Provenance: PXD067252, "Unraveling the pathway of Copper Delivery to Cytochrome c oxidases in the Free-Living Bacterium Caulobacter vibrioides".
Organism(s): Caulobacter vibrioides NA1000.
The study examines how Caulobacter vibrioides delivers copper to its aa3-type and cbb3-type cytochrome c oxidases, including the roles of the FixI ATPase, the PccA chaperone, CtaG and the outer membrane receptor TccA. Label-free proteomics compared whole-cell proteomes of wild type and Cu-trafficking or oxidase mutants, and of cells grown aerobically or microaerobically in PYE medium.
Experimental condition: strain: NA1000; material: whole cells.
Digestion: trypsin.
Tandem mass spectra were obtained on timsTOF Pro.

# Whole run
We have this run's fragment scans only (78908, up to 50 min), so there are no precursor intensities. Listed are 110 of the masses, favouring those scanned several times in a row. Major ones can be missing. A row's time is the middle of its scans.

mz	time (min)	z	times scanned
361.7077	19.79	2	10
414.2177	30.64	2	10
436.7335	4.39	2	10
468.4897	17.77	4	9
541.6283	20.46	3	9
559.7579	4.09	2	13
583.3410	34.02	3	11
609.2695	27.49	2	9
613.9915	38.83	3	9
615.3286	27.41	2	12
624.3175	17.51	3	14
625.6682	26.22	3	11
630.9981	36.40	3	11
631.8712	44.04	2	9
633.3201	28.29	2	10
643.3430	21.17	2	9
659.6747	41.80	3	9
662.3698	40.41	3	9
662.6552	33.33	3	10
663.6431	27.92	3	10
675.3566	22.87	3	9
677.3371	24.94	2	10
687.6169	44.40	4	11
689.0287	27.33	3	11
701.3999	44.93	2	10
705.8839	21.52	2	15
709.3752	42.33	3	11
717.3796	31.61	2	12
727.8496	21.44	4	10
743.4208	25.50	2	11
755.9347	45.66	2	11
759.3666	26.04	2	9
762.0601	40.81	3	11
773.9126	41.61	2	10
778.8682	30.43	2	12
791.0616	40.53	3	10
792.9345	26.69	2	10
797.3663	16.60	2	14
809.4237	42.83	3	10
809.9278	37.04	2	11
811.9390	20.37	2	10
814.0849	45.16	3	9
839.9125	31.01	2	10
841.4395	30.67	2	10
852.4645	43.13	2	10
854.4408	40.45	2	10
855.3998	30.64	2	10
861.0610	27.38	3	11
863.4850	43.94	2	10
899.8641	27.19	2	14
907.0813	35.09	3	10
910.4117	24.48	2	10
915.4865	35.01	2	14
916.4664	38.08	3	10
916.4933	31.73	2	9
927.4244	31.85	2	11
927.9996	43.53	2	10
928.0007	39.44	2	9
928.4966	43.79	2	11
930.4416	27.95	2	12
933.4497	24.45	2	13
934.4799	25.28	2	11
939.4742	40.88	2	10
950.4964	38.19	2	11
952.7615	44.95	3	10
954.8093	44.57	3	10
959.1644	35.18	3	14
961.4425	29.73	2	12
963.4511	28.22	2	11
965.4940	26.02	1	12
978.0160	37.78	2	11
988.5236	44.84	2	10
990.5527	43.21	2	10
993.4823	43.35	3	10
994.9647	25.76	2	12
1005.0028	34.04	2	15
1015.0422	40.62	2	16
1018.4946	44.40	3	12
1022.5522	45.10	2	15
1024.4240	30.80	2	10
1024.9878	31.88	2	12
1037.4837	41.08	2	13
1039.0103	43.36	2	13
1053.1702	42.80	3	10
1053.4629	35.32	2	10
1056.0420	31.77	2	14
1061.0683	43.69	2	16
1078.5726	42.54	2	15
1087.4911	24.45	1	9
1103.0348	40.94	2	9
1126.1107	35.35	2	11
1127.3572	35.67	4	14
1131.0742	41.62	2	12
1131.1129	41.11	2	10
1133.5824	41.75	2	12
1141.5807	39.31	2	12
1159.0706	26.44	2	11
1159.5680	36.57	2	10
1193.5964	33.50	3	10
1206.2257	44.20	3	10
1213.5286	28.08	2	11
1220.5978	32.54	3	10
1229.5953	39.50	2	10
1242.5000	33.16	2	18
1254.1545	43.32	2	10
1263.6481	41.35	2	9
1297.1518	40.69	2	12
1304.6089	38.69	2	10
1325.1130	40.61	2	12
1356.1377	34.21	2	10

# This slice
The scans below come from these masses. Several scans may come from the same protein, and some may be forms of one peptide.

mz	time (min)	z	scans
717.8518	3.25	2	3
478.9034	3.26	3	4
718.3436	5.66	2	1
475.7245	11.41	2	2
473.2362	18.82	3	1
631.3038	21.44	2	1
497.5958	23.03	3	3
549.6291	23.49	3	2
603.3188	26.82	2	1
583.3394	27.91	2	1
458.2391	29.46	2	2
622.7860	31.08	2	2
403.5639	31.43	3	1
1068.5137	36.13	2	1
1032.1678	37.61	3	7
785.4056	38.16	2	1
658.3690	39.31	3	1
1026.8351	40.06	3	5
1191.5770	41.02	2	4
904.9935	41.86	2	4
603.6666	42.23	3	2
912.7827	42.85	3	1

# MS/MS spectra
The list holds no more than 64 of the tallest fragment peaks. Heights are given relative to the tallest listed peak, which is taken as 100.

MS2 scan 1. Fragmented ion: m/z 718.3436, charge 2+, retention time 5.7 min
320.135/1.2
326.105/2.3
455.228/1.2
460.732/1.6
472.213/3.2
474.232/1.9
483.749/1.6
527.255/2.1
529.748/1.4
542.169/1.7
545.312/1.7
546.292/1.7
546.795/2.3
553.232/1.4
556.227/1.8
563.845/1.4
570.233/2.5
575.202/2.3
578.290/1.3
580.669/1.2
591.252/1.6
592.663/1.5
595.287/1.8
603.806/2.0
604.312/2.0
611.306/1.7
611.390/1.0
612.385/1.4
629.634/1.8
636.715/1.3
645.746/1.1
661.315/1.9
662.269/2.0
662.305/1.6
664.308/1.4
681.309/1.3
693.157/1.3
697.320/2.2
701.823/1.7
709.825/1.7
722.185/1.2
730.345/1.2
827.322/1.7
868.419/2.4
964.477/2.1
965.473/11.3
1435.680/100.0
Top candidate: GGN(+0.98)GGKPQQHNANR
Conf.: 0.30
Could also be: GGNGGKPQ(+0.98)QHNANR (0.20); GGNGGKPQQ(+0.98)HNANR (0.20)
The peaks do not settle the modification site.
Source protein: DUF4167 domain-containing protein (CCNA_00920, A0A0H3C6N5), if the peptide is right
Fragment assignments for the leading candidate: p at 1435.680, b(6) at 472.213, b(5)-18 at 326.105, y(9)^2+ at 546.795, b(8) at 697.320, y(8) at 964.477, y(11)^2+ at 603.806, y(11)^2+ 13C at 604.312, y(8)-17^2+ at 474.232, y(12)^2+ at 661.315, y(11)-17^2+ at 595.287, p-17^2+ at 709.825, y(5) at 611.306, b(11)-18^2+ at 529.748, y(13)-17^2+ at 681.309

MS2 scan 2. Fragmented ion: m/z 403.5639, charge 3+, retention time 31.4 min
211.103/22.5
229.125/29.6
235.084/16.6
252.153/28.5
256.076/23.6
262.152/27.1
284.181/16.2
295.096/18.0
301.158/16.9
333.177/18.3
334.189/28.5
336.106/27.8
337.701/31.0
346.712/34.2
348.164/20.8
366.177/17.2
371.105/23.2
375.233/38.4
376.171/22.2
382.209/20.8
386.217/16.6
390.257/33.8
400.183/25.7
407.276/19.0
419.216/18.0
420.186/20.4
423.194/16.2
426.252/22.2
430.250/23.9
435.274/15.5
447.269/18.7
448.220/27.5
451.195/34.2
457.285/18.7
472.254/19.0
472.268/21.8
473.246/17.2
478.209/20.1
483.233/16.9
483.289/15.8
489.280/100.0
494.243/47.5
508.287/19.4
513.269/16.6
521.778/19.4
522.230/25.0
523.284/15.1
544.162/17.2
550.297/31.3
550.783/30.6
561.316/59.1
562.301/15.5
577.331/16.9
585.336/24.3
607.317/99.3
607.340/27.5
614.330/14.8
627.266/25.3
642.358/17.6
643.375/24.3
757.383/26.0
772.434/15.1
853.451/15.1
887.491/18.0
Top candidate: IAHLDGLNLSR
Conf.: 0.99
Source protein: DUF2891 domain-containing protein (CCNA_01256, A0A0H3C6W9)
Fragment assignments: y(4) at 489.280, b(6) at 607.317, y(3) at 375.233, b(5) at 550.297, y(2) at 262.152, y(7)-17 at 757.383, internal DGLN at 400.183, y(5)-17 at 585.336, a(4) at 407.276, y(4)-17 at 472.254, y(8) at 887.491, y(6)-17 at 642.358, internal HLD at 366.177, b(4) at 435.274

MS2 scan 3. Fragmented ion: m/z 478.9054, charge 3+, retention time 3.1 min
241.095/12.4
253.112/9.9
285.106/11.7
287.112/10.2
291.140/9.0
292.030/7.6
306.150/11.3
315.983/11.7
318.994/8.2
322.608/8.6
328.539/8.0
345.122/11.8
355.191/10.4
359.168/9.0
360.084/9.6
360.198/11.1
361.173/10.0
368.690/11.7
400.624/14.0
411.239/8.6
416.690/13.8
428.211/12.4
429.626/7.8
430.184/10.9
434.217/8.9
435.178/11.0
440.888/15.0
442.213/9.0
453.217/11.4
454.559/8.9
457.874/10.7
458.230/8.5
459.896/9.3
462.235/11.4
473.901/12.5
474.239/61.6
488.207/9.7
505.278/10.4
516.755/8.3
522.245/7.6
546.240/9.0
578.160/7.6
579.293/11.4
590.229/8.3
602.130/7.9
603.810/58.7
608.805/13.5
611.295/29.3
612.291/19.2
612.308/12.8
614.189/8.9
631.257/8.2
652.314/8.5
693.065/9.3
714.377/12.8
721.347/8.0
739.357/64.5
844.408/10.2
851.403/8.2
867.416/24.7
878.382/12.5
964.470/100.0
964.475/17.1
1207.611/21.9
Top candidate: GGNGGKPQQHNANR
Conf.: 0.99
Source protein: DUF4167 domain-containing protein (CCNA_00920, A0A0H3C6N5)
Fragment assignments: y(8) at 964.470, y(6) at 739.357, y(4) at 474.239, y(11)^2+ at 603.810, y(5) at 611.295, y(7) at 867.416, y(12)^3+ at 440.888, b(6)-18 at 453.217, y(5)^2+ at 306.150, y(3) at 360.198, y(13)^3+ at 459.896, y(7)^2+ at 434.217, y(12)-17^2+ at 652.314

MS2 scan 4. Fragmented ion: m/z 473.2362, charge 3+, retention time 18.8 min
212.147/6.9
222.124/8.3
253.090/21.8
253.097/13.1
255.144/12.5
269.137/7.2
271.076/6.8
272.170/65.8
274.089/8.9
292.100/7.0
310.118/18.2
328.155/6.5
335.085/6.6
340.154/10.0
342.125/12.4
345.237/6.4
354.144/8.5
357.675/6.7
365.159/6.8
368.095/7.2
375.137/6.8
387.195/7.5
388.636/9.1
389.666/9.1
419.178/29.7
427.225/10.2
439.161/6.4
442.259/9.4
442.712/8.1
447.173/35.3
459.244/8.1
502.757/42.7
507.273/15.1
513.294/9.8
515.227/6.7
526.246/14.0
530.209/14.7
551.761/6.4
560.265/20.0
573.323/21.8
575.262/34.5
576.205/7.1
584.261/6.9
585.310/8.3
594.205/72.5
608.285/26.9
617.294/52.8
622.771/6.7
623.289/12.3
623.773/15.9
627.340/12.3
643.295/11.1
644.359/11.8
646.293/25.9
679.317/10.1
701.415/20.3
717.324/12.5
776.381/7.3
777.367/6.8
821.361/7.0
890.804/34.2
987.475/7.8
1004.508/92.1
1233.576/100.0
Top candidate: AINDSC(+57.02)LNAGARR
Conf.: 0.90
Source protein: Cell shape-determining protein MreB (mreB, A0A0H3C7V4)
Fragment assignments: y(11) at 1233.576, y(9) at 1004.508, y(11)^2+ at 617.294, y(9)^2+ at 502.757, y(11)-18^2+ at 608.285, y(10)^2+ at 560.265, y(6)-17 at 627.340, y(6) at 644.359, y(5)-17 at 513.294, y(4)-17 at 442.259, y(8)^2+ at 459.244, y(9)-17 at 987.475, y(10)-17^2+ at 551.761

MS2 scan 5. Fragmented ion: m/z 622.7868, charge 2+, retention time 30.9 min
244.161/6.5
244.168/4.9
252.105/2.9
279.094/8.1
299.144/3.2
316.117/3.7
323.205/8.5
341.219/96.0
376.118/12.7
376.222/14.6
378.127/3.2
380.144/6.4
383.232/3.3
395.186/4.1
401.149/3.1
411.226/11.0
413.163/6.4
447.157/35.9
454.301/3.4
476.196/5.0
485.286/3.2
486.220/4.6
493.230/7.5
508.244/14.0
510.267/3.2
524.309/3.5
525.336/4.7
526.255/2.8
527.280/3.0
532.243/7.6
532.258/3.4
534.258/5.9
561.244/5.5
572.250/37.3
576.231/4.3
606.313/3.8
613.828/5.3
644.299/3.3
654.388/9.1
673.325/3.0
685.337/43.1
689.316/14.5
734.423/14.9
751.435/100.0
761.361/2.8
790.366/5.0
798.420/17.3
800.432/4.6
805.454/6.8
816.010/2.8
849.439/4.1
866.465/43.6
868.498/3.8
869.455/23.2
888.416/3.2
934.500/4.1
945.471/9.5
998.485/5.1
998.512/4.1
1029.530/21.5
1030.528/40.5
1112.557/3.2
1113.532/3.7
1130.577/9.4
Top candidate: MDEAIISYM(+15.99)R
Conf.: 0.99
Source protein: Cell shape-determining protein MreB (mreB, A0A0H3C7V4)
Fragment assignments: y(5) at 685.337, y(4) at 572.250, b(4) at 447.157, y(7) at 869.455, y(6) at 798.420, y(6)-64 at 734.423, b(3) at 376.118, y(7)-64 at 805.454, y(8) at 998.485, y(8)-64 at 934.500, internal DEA at 316.117, y(9) at 1113.532, b(6) at 673.325
Probable second peptide in the scan: LTYDPEALPPK [z=2] - y(2) at 244.168, y(3) at 341.219, y(4) at 454.301, b(4) at 493.230, y(6) at 654.388, y(7) at 751.435, b(7) at 790.366, y(8) at 866.465, y(9) at 1029.530, y(10) at 1130.577

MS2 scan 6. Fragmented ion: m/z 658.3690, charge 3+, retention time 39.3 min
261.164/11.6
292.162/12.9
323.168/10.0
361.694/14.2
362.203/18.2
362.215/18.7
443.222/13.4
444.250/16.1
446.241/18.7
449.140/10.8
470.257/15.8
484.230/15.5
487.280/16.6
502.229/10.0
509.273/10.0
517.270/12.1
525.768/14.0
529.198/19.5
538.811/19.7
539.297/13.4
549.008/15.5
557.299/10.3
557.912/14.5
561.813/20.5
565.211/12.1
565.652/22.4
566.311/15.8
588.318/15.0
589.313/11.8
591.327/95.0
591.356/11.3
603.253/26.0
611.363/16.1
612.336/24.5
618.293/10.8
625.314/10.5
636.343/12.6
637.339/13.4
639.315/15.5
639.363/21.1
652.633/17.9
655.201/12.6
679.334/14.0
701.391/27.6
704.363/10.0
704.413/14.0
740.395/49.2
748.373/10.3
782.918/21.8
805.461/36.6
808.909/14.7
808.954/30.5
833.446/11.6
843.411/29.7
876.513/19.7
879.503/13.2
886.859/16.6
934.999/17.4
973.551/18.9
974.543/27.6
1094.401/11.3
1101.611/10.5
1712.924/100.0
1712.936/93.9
Top candidate: FLPSLADKQPATLFTPAR
Conf.: 0.90
Source protein: DUF2891 domain-containing protein (CCNA_01256, A0A0H3C6W9)
Fragment assignments: y(5) at 591.327, y(16) at 1712.936, y(7) at 805.461, internal PSLADK at 612.336, y(9) at 973.551, y(9)^2+ at 487.280, b(6)-18 at 611.363, y(6) at 704.413, b(2) at 261.164, y(10) at 1101.611

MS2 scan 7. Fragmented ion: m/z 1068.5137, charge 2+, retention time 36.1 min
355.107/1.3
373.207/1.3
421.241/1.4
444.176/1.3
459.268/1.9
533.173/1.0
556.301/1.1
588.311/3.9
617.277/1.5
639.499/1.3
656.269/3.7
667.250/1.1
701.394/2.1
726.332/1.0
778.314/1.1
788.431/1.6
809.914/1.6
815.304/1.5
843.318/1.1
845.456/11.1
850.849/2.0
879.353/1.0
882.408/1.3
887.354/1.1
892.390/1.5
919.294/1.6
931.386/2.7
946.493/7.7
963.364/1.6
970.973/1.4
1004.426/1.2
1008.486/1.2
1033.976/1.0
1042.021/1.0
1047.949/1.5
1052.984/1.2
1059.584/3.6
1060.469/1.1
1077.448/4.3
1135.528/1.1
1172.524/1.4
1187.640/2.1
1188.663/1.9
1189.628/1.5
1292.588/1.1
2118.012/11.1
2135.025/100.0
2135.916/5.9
Top candidate: LSTADEC(+57.02)TAQLTGSIEGNIR
Conf.: 0.99
Source protein: TldD/PmbA family protein (CCNA_02915, A0A0H3CB00)
Fragment assignments: y(8) at 845.456, y(9) at 946.493, b(10) at 1077.448, y(5) at 588.311, y(10) at 1059.584, b(9)-18 at 931.386, y(11) at 1187.640, y(6) at 701.394, y(4) at 459.268, y(7) at 788.431, b(6) at 617.277, b(11)-18 at 1172.524, y(16)^2+ at 882.408, b(4) at 373.207

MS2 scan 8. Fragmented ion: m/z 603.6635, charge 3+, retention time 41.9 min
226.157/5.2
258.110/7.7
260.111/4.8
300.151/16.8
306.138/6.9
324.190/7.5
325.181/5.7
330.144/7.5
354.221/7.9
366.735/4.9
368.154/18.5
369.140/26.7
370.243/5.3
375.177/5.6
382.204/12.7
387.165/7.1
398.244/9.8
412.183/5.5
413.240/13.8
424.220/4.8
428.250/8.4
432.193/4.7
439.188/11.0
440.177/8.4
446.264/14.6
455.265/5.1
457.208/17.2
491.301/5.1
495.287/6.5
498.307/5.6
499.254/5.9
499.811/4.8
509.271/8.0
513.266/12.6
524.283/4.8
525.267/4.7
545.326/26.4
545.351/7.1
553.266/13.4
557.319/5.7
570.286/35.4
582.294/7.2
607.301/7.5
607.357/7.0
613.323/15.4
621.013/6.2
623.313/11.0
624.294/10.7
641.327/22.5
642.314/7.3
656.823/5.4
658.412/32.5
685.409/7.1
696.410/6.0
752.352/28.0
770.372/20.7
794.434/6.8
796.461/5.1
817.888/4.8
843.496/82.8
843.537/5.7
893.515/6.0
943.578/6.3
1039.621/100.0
Top candidate: QAADALAEPVGQIVEAVK
Conf.: 0.90
Source protein: Cell shape-determining protein MreB (mreB, A0A0H3C7V4)
Fragment assignments: y(10) at 1039.621, y(8) at 843.496, b(6) at 570.286, y(6) at 658.412, b(8)-18 at 752.352, b(4)-17 at 369.140, y(5) at 545.326, b(7) at 641.327, b(8) at 770.372, b(4)-18 at 368.154, b(5) at 457.208, y(4) at 446.264, y(8)-18^2+ at 413.240, b(6)-17 at 553.266, b(5)-18 at 439.188, b(7)-18 at 623.313, b(7)-17 at 624.294, internal VGQI at 398.244, y(4)-18 at 428.250, b(5)-17 at 440.177, internal AAD at 258.110

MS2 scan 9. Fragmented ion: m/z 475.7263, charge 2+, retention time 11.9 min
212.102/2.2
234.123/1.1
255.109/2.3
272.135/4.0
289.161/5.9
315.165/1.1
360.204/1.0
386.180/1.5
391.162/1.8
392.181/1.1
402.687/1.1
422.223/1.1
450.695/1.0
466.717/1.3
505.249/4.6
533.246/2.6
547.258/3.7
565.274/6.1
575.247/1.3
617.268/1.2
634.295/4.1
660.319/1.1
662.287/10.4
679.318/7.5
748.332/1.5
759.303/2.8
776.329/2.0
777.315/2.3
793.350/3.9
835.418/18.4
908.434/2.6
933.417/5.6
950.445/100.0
Top candidate: DRNFENR
Conf.: 0.99
Source protein: DUF4167 domain-containing protein (CCNA_00920, A0A0H3C6N5)
Fragment assignments: p at 950.445, y(6) at 835.418, b(5) at 662.287, y(5) at 679.318, y(4) at 565.274, y(2) at 289.161, a(4) at 505.249, a(5) at 634.295, b(2) at 272.135, y(4)-18 at 547.258, b(6)-17 at 759.303, b(4) at 533.246, b(2)-17 at 255.109, b(6) at 776.329, internal NFE at 391.162, b(3) at 386.180, a(6) at 748.332, p-18^2+ at 466.717

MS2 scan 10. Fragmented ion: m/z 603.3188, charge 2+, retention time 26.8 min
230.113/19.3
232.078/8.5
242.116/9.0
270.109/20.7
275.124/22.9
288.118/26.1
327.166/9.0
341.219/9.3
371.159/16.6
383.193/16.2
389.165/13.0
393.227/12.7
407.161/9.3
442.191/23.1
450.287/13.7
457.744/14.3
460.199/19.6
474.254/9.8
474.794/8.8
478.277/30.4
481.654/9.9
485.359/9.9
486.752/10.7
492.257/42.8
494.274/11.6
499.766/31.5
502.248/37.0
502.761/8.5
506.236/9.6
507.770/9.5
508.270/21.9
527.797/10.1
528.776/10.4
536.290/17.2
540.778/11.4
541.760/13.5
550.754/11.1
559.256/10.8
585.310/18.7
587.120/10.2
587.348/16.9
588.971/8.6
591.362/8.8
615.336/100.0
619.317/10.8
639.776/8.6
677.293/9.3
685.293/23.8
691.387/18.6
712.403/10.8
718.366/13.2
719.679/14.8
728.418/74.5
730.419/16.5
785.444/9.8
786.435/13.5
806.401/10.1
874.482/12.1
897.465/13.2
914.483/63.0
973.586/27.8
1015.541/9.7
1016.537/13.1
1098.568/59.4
Top candidate: HHNLLIGETTA
Conf.: 0.99
Source protein: Cell shape-determining protein MreB (mreB, A0A0H3C7V4)
Fragment assignments: b(5) at 615.336, b(6) at 728.418, b(8) at 914.483, b(10)-18 at 1098.568, b(4) at 502.248, b(9)-17^2+ at 499.766, internal HNLL at 478.277, internal GET at 288.118, b(2) at 275.124, b(9)^2+ at 508.270, internal GET-18 at 270.109, y(5)-18 at 460.199, b(3)-18 at 371.159, b(8)^2+ at 457.744, b(8)-17 at 897.465, b(3) at 389.165, b(7)^2+ at 393.227, a(4) at 474.254, b(7) at 785.444, b(9) at 1015.541, internal NLL at 341.219

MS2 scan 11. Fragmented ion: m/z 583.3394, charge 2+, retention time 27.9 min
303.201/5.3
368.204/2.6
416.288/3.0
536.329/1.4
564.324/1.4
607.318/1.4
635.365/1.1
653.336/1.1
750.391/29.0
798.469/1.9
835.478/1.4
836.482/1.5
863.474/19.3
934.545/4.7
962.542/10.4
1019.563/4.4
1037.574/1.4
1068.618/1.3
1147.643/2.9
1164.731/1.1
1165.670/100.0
Top candidate: PNRPVADIVGK
Conf.: 0.99
Source protein: DUF4167 domain-containing protein (CCNA_00920, A0A0H3C6N5)
Fragment assignments: p at 1165.670, b(7) at 750.391, b(8) at 863.474, b(9) at 962.542, y(3) at 303.201, a(9) at 934.545, b(10) at 1019.563, y(4) at 416.288, b(3) at 368.204, y(8) at 798.469, a(8) 13C at 836.482, a(8) at 835.478, a(5) at 536.329, b(5) at 564.324, y(10) at 1068.618, b(6) at 635.365

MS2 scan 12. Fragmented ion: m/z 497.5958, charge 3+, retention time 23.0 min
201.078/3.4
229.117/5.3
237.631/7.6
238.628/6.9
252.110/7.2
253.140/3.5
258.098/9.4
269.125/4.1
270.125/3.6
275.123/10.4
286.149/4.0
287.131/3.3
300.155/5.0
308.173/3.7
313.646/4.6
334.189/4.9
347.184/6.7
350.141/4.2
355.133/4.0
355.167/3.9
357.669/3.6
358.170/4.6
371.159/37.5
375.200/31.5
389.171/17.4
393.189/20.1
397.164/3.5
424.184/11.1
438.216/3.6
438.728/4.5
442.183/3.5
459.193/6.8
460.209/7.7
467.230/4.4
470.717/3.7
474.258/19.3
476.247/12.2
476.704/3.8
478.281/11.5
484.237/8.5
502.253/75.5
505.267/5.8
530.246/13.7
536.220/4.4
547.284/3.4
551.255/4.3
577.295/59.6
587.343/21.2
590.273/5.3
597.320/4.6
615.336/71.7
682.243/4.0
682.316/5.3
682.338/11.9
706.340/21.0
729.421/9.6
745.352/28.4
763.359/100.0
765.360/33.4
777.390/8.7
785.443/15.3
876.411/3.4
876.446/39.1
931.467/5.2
Against scan 10, the neutral mass is about 285.14 Da heavier. The peaks in common include scan 10's b(2), b(3), b(4), b(5) and b(7).
Top candidate: HHNLLIGETTAER
Conf.: 0.99
Source protein: Cell shape-determining protein MreB (mreB, A0A0H3C7V4)
Fragment assignments: y(7) at 763.359, b(4) at 502.253, b(5) at 615.336, y(5) at 577.295, y(8) at 876.446, b(3)-18 at 371.159, y(3) at 375.200, y(7)-18 at 745.352, a(5) at 587.343, y(6) at 706.340, a(4) at 474.258, b(3) at 389.171, b(7) at 785.443, y(4) at 476.247, internal HNLL at 478.281, b(2) at 275.123, b(4)-18 at 484.237, internal HN at 252.110, y(4)^2+ at 238.628, internal IGE at 300.155, b(5)-18 at 597.320, y(3)-17 at 358.170, y(8)^2+ at 438.728, y(2)-18 at 286.149, b(5)^2+ at 308.173

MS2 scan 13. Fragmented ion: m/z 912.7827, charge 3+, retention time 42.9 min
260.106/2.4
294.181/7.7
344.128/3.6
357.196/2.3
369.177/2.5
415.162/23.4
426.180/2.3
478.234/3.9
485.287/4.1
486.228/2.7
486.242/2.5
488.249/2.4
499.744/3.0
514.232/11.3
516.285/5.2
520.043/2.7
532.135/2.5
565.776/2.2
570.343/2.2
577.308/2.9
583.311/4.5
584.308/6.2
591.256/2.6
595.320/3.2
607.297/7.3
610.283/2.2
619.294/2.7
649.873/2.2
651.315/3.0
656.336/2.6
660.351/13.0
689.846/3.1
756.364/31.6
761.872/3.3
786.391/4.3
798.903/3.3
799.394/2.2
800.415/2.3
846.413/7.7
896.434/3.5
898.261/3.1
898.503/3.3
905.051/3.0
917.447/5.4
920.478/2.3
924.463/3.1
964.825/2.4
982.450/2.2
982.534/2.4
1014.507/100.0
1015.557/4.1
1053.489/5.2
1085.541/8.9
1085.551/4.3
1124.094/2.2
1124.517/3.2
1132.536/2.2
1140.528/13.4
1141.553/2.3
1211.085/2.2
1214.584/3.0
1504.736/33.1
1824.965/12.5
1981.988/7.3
Top candidate: DPMAVIEPEASPLTAEAPAGEGSPMLR
Conf.: 0.99
Source protein: DUF4167 domain-containing protein (CCNA_00920, A0A0H3C6N5)
Fragment assignments: y(10) at 1014.507, b(15)-18 at 1504.736, b(7) at 756.364, b(4) at 415.162, b(11) at 1140.528, y(6) at 660.351, b(5) at 514.232, y(11) at 1085.541, y(8) at 846.413, y(9) at 917.447, b(10) at 1053.489, internal PLTAEA at 583.311, b(3) at 344.128, y(16)^2+ at 798.903, y(12) at 1214.584, internal AEAP at 369.177, b(9) at 982.450

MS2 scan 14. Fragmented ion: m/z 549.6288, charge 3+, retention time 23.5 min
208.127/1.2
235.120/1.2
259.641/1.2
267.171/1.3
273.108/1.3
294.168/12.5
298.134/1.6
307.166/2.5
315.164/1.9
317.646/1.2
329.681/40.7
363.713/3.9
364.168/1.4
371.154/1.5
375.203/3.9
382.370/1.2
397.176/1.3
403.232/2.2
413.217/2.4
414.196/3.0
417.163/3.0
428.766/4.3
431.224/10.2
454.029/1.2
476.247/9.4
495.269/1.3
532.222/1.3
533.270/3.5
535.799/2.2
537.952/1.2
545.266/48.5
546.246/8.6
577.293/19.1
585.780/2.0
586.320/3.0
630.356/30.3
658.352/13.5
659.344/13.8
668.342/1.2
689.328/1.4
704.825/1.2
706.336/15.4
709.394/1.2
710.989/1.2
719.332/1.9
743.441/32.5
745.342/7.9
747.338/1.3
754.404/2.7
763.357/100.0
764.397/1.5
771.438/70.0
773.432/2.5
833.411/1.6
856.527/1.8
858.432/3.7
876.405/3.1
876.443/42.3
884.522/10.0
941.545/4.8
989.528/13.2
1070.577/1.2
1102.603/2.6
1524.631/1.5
Relative to scan 12, this peptide measures about 156.10 Da heavier. Recurring here: scan 12's y(3), y(4), y(5), y(6), y(7) and y(8). Moved by the same mass: scan 12's b(2) to 431.224 (b(3) here), b(3) to 545.266 (b(4) here), b(4) to 658.352 (b(5) here), b(5) to 771.438 (b(6) here), b(7) to 941.545 (b(8) here).
Top candidate: RHHNLLIGETTAER
Conf.: 0.99
Source protein: Cell shape-determining protein MreB (mreB, A0A0H3C7V4)
Fragment assignments: y(7) at 763.357, b(6) at 771.438, b(4) at 545.266, y(8) at 876.443, b(5)^2+ at 329.681, a(6) at 743.441, a(5) at 630.356, y(5) at 577.293, y(6) at 706.336, b(5) at 658.352, y(9) at 989.528, b(2) at 294.168, b(3) at 431.224, b(7) at 884.522, y(4) at 476.247, y(7)-18 at 745.342, b(8) at 941.545, y(3) at 375.203, y(8)-18 at 858.432, b(3)-17 at 414.196, b(10)^2+ at 586.320, b(6)-17 at 754.404, y(10) at 1102.603, b(3)-18 at 413.217, a(3) at 403.232, b(9)^2+ at 535.799, a(7) at 856.527, y(9)^2+ at 495.269, b(9) at 1070.577

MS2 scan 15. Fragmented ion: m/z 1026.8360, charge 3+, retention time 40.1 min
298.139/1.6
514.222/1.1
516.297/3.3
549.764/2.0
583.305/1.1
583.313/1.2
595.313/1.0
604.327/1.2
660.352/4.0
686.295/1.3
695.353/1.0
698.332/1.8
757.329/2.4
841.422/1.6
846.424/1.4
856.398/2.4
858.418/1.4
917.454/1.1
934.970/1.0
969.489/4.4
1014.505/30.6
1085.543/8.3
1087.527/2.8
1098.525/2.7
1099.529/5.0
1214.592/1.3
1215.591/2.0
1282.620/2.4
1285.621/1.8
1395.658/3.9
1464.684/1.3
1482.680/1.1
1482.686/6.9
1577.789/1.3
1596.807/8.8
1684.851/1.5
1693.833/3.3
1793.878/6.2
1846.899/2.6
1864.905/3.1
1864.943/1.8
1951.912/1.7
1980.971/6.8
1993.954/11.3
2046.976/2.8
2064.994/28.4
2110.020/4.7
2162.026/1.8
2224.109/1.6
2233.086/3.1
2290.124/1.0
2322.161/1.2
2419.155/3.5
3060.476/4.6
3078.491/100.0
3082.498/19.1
Compared with scan 13, this peptide measures about 342.16 Da heavier. The peaks in common include that scan's y(6), y(8), y(9), y(10), y(11) and y(12). Shifted by that mass: scan 13's b(3) to 686.295 (b(6) here), b(4) to 757.329 (b(7) here), b(5) to 856.398 (b(8) here), b(7) to 1098.525 (b(10) here), b(10) to 1395.658 (b(13) here).
Top candidate: GERDPMAVIEPEASPLTAEAPAGEGSPMLR
Conf.: 0.99
Source protein: DUF4167 domain-containing protein (CCNA_00920, A0A0H3C6N5)
Fragment assignments: p at 3078.491, y(10) at 1014.505, b(20) at 2064.994, b(19) at 1993.954, y(16) at 1596.807, y(11) at 1085.543, b(14) at 1482.686, y(20) at 1980.971, b(17) at 1793.878, y(21) at 2110.020, b(9) at 969.489, y(6) at 660.352, b(13) at 1395.658, b(24) at 2419.155, y(4) at 516.297, b(18) at 1864.905, b(22) at 2233.086, b(20)-18 at 2046.976, b(10) at 1098.525, b(18)-18 at 1846.899, b(7) at 757.329, b(8) at 856.398, b(10)^2+ at 549.764, y(12) 13C at 1215.591, b(21) at 2162.026, y(13) at 1285.621, b(13)^2+ at 698.332, internal PEA at 298.139, y(8) at 846.424, y(12) at 1214.592, b(14)-18 at 1464.684, b(6) at 686.295, y(23) at 2322.161, internal PLTAEA at 583.313, y(9) at 917.454, internal PEASPL at 595.313, b(23) at 2290.124

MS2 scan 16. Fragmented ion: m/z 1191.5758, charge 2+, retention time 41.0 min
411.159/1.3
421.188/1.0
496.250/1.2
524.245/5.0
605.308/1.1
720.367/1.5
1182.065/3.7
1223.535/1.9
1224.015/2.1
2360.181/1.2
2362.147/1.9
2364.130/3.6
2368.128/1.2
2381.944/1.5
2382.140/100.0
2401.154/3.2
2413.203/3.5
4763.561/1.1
Top candidate: DHTGLPVTVADDPLSC(+57.02)VALGC(+57.02)GK
Conf.: 0.60
Source protein: Cell shape-determining protein MreB (mreB, A0A0H3C7V4), if the peptide is right
Fragment assignments: p at 2382.140, b(5) at 524.245, b(7) at 720.367, b(4) at 411.159, a(5) at 496.250, y(6) at 605.308, y(4) at 421.188

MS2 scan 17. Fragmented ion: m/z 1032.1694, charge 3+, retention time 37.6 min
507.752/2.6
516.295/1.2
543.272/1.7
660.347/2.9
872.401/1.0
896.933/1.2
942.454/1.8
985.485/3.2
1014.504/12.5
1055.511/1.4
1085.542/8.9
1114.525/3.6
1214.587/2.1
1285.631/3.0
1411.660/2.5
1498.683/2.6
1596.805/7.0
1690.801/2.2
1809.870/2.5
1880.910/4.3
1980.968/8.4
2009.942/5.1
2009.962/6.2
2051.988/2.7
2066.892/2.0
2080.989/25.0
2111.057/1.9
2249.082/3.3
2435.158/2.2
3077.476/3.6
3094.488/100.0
Against scan 15, this peptide measures about 16.00 Da heavier. Shared peaks include scan 15's y(4), y(6), y(10), y(11), y(12), y(13), y(16) and y(20). Moved by the same mass: that scan's b(8) to 872.401, b(9) to 985.485, b(10) to 1114.525, b(13) to 1411.660, b(14) to 1498.683.
Top candidate: GERDPM(+15.99)AVIEPEASPLTAEAPAGEGSPMLR
Conf.: 0.90
Source protein: DUF4167 domain-containing protein (CCNA_00920, A0A0H3C6N5)
Fragment assignments: p at 3094.488, b(20) at 2080.989, y(10) at 1014.504, y(11) at 1085.542, y(20) at 1980.968, y(16) at 1596.805, b(19) at 2009.942, b(18) at 1880.910, b(10) at 1114.525, b(22) at 2249.082, b(9) at 985.485, y(13) at 1285.631, y(6) at 660.347, y(10)^2+ at 507.752, b(14) at 1498.683, b(13) at 1411.660, b(17) at 1809.870, b(24) at 2435.158, b(16)-18 at 1690.801, y(12) at 1214.587, y(19)^2+ at 942.454, y(11)^2+ at 543.272, y(21)^2+ at 1055.511, y(4) at 516.295, b(17)-17^2+ at 896.933, b(8) at 872.401

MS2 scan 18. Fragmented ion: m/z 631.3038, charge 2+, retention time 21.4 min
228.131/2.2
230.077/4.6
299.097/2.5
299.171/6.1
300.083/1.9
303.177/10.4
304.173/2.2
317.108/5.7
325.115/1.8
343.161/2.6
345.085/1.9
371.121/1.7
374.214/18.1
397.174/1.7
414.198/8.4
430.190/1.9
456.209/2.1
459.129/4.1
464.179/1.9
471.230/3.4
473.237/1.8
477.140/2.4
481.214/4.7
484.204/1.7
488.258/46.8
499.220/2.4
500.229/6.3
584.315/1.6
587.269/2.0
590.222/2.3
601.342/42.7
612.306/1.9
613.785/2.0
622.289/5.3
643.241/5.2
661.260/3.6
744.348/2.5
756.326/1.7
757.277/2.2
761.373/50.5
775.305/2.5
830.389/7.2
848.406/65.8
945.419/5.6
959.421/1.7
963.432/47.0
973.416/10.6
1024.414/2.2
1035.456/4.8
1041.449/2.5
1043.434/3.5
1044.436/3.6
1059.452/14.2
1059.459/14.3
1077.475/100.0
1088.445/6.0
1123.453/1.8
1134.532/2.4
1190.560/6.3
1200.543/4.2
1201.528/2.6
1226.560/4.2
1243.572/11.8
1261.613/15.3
Against scan 4, the neutral mass is about 156.09 Da lighter. Moved by the same mass: scan 4's y(6) to 488.258 (y(5) here), y(9) to 848.406 (y(8) here), y(11) to 1077.475 (y(10) here).
Top candidate: AINDSC(+57.02)LNAGAR
Conf.: 0.99
Source protein: Cell shape-determining protein MreB (mreB, A0A0H3C7V4)
Fragment assignments: y(10) at 1077.475, y(8) at 848.406, y(7) at 761.373, y(9) at 963.432, y(5) at 488.258, y(6) at 601.342, y(4) at 374.214, y(10)-18 at 1059.459, y(3) at 303.177, b(4) at 414.198, y(8)-18 at 830.389, y(11) at 1190.560, b(3) at 299.171, internal NDS at 317.108, y(9)-18 at 945.419, internal ND at 230.077, b(6) at 661.260, y(5)-17 at 471.230, internal IND at 343.161, internal NDS-18 at 299.097, y(7)-17 at 744.348, internal NDSC(+57.02) at 477.140, y(11)-17^2+ at 587.269, internal INDS at 430.190, b(9) at 959.421, b(4)-17 at 397.174, b(5)-17 at 484.204, y(6)-17 at 584.315

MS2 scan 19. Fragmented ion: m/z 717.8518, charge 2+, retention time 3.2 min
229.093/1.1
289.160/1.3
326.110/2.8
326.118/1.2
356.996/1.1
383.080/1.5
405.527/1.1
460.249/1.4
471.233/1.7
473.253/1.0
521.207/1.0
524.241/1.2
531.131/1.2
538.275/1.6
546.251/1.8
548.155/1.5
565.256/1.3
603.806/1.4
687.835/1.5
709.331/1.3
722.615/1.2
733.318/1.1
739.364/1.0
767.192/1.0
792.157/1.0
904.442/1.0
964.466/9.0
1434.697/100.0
The same neutral mass as scan 3, at another charge and at about the same time. Shared peaks include scan 3's y(6), y(8) and y(11)^2+.
Top candidate: GGNGGKPQQHNANR
Conf.: 0.90
Source protein: DUF4167 domain-containing protein (CCNA_00920, A0A0H3C6N5)
Fragment assignments: p at 1434.697, y(8) at 964.466, b(5)-17 at 326.110, b(6) at 471.233, y(9)-17^2+ at 538.275, y(11)^2+ at 603.806, b(12)-17^2+ at 565.256, y(2) at 289.160, p-17^2+ at 709.331, b(3) at 229.093, y(6) at 739.364

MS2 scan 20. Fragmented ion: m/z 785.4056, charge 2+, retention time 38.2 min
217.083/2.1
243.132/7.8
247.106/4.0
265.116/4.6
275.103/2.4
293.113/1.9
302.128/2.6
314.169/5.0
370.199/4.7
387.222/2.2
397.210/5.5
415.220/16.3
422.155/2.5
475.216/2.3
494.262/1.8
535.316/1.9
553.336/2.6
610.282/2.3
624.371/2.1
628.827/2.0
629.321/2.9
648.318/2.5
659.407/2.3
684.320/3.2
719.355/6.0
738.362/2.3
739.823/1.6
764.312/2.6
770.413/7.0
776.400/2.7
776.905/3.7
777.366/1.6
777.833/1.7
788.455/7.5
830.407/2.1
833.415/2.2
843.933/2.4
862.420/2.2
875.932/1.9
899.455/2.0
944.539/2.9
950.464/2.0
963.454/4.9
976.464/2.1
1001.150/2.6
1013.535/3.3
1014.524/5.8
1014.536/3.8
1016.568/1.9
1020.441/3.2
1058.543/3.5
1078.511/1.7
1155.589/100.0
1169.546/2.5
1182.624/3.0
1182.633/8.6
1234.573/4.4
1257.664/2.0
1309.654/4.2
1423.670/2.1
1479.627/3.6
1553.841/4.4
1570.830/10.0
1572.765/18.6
Top candidate: LEATPPELASDIADK
Conf.: 0.99
Source protein: Cell shape-determining protein MreB (mreB, A0A0H3C7V4)
Fragment assignments: y(11) at 1155.589, b(4) at 415.220, b(2) at 243.132, y(7) at 719.355, b(4)-18 at 397.210, b(3) at 314.169, y(13)-18 at 1309.654, p-17^2+ at 776.905, y(10) at 1058.543, p-18^2+ at 776.400, y(6) at 648.318, b(7) at 738.362, a(4) at 387.222, b(14) at 1423.670, y(12)^2+ at 628.827, b(5)-18 at 494.262

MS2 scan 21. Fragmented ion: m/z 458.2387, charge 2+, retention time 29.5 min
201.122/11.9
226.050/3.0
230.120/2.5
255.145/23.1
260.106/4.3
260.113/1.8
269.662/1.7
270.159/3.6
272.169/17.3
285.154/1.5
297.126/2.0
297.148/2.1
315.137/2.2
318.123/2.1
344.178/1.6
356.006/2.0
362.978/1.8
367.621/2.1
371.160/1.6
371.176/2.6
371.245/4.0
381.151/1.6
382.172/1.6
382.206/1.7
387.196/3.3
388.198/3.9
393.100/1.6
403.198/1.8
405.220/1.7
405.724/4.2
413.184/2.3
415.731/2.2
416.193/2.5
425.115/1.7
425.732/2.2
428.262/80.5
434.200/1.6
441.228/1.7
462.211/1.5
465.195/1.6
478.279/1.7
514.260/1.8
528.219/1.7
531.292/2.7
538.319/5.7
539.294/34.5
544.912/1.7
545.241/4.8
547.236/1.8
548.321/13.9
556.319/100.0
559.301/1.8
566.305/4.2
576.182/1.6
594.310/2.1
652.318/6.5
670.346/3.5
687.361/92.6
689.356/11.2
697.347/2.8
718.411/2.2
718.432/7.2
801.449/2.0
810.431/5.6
Top candidate: DLMQGVPR
Conf.: 0.99
Source protein: Cell shape-determining protein MreB (mreB, A0A0H3C7V4)
Fragment assignments: y(5) at 556.319, y(6) at 687.361, y(4) at 428.262, y(5)-17 at 539.294, y(2)-17 at 255.145, y(2) at 272.169, a(2) at 201.122, b(5) at 545.241, internal MQ at 260.106, y(3) at 371.245, internal QGVP at 382.206, b(5)-17 at 528.219, y(6)^2+ at 344.178, internal QGV at 285.154

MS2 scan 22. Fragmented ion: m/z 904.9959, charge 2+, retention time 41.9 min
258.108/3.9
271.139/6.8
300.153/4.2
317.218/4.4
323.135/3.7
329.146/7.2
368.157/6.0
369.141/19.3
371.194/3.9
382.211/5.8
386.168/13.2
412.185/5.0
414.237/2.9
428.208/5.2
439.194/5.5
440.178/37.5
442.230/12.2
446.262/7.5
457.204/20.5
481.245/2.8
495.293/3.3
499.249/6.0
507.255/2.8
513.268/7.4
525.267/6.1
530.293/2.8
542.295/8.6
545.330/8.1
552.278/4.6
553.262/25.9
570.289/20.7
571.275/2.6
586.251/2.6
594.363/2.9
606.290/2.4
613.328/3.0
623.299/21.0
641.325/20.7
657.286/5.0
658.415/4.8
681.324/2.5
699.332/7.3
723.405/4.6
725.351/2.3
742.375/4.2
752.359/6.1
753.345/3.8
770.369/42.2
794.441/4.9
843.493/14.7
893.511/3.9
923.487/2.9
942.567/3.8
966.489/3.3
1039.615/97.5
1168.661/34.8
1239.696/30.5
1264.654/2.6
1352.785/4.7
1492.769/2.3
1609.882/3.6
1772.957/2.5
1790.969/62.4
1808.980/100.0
The same neutral mass as scan 8, at another charge and at about the same time. Shared peaks include that scan's b(6), b(7), b(8), y(4), y(5), y(6), y(8) and y(10).
Top candidate: QAADALAEPVGQIVEAVK
Conf.: 0.99
Source protein: Cell shape-determining protein MreB (mreB, A0A0H3C7V4)
Fragment assignments: p at 1808.980, y(10) at 1039.615, b(8) at 770.369, b(5)-17 at 440.178, y(11) at 1168.661, y(12) at 1239.696, b(6)-17 at 553.262, b(7) at 641.325, b(6) at 570.289, b(5) at 457.204, b(4)-17 at 369.141, y(8) at 843.493, b(4) at 386.168, a(6) at 542.295, y(5) at 545.330, y(4) at 446.262, internal AADA at 329.146, b(3) at 271.139, b(8)-18 at 752.359, b(4)-18 at 368.157, internal PVGQ at 382.211, b(5)-18 at 439.194, y(6) at 658.415, y(13) at 1352.785, b(6)-18 at 552.278, y(3) at 317.218, a(8) at 742.375, internal ADAL at 371.194, internal AAD at 258.108, y(9) at 942.567, b(8)-17 at 753.345, y(16) at 1609.882, b(10) at 966.489, internal PVGQI at 495.293, a(7) at 613.328, internal PVGQIV at 594.363, b(13) at 1264.654, b(15) at 1492.769

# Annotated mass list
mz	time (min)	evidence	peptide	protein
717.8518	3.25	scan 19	GGNGGKPQQHNANR	DUF4167 domain-containing protein (A0A0H3C6N5)
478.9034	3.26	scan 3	GGNGGKPQQHNANR	DUF4167 domain-containing protein (A0A0H3C6N5)
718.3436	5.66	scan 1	GGN(+0.98)GGKPQQHNANR (only a guess)	DUF4167 domain-containing protein (A0A0H3C6N5), if the peptide is right
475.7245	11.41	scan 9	DRNFENR	DUF4167 domain-containing protein (A0A0H3C6N5)
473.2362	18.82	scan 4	AINDSC(+57.02)LNAGARR	mreB
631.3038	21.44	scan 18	AINDSC(+57.02)LNAGAR	mreB
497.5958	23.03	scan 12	HHNLLIGETTAER	mreB
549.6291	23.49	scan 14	RHHNLLIGETTAER	mreB
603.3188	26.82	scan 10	HHNLLIGETTA	mreB
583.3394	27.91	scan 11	PNRPVADIVGK	DUF4167 domain-containing protein (A0A0H3C6N5)
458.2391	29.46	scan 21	DLMQGVPR	mreB
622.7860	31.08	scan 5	MDEAIISYM(+15.99)R	mreB
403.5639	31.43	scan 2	IAHLDGLNLSR	DUF2891 domain-containing protein (A0A0H3C6W9)
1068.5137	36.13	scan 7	LSTADEC(+57.02)TAQLTGSIEGNIR	TldD/PmbA family protein (A0A0H3CB00)
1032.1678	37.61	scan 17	GERDPM(+15.99)AVIEPEASPLTAEAPAGEGSPMLR	DUF4167 domain-containing protein (A0A0H3C6N5)
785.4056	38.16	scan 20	LEATPPELASDIADK	mreB
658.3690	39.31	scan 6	FLPSLADKQPATLFTPAR	DUF2891 domain-containing protein (A0A0H3C6W9)
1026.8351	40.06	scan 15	GERDPMAVIEPEASPLTAEAPAGEGSPMLR	DUF4167 domain-containing protein (A0A0H3C6N5)
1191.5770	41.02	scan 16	DHTGLPVTVADDPLSC(+57.02)VALGC(+57.02)GK (uncertain)	mreB, if the peptide is right
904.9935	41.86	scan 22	QAADALAEPVGQIVEAVK	mreB
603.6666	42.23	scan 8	QAADALAEPVGQIVEAVK	mreB
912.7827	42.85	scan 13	DPMAVIEPEASPLTAEAPAGEGSPMLR	DUF4167 domain-containing protein (A0A0H3C6N5)

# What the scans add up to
- Scans 2 and 6: 2 peptides of DUF2891 domain-containing protein (CCNA_01256, A0A0H3C6W9). These scans cover residues 238-255 and 264-274 of its 331 residues.
- Scans 3, 9, 11, 13, 15, 17 and 19: 5 peptides of DUF4167 domain-containing protein (CCNA_00920, A0A0H3C6N5). These scans cover residues 17-30, 88-98, 153-159 and 272-301 of its 370 residues. Scan 1 may belong here too.
- Scans 4, 5, 8, 10, 12, 14, 18, 20, 21 and 22: 9 peptides of Cell shape-determining protein MreB (mreB, A0A0H3C7V4). These scans cover residues 122-134, 191-214, 239-246, 254-271 and 274-288 of its 347 residues. Scan 16 may belong here too.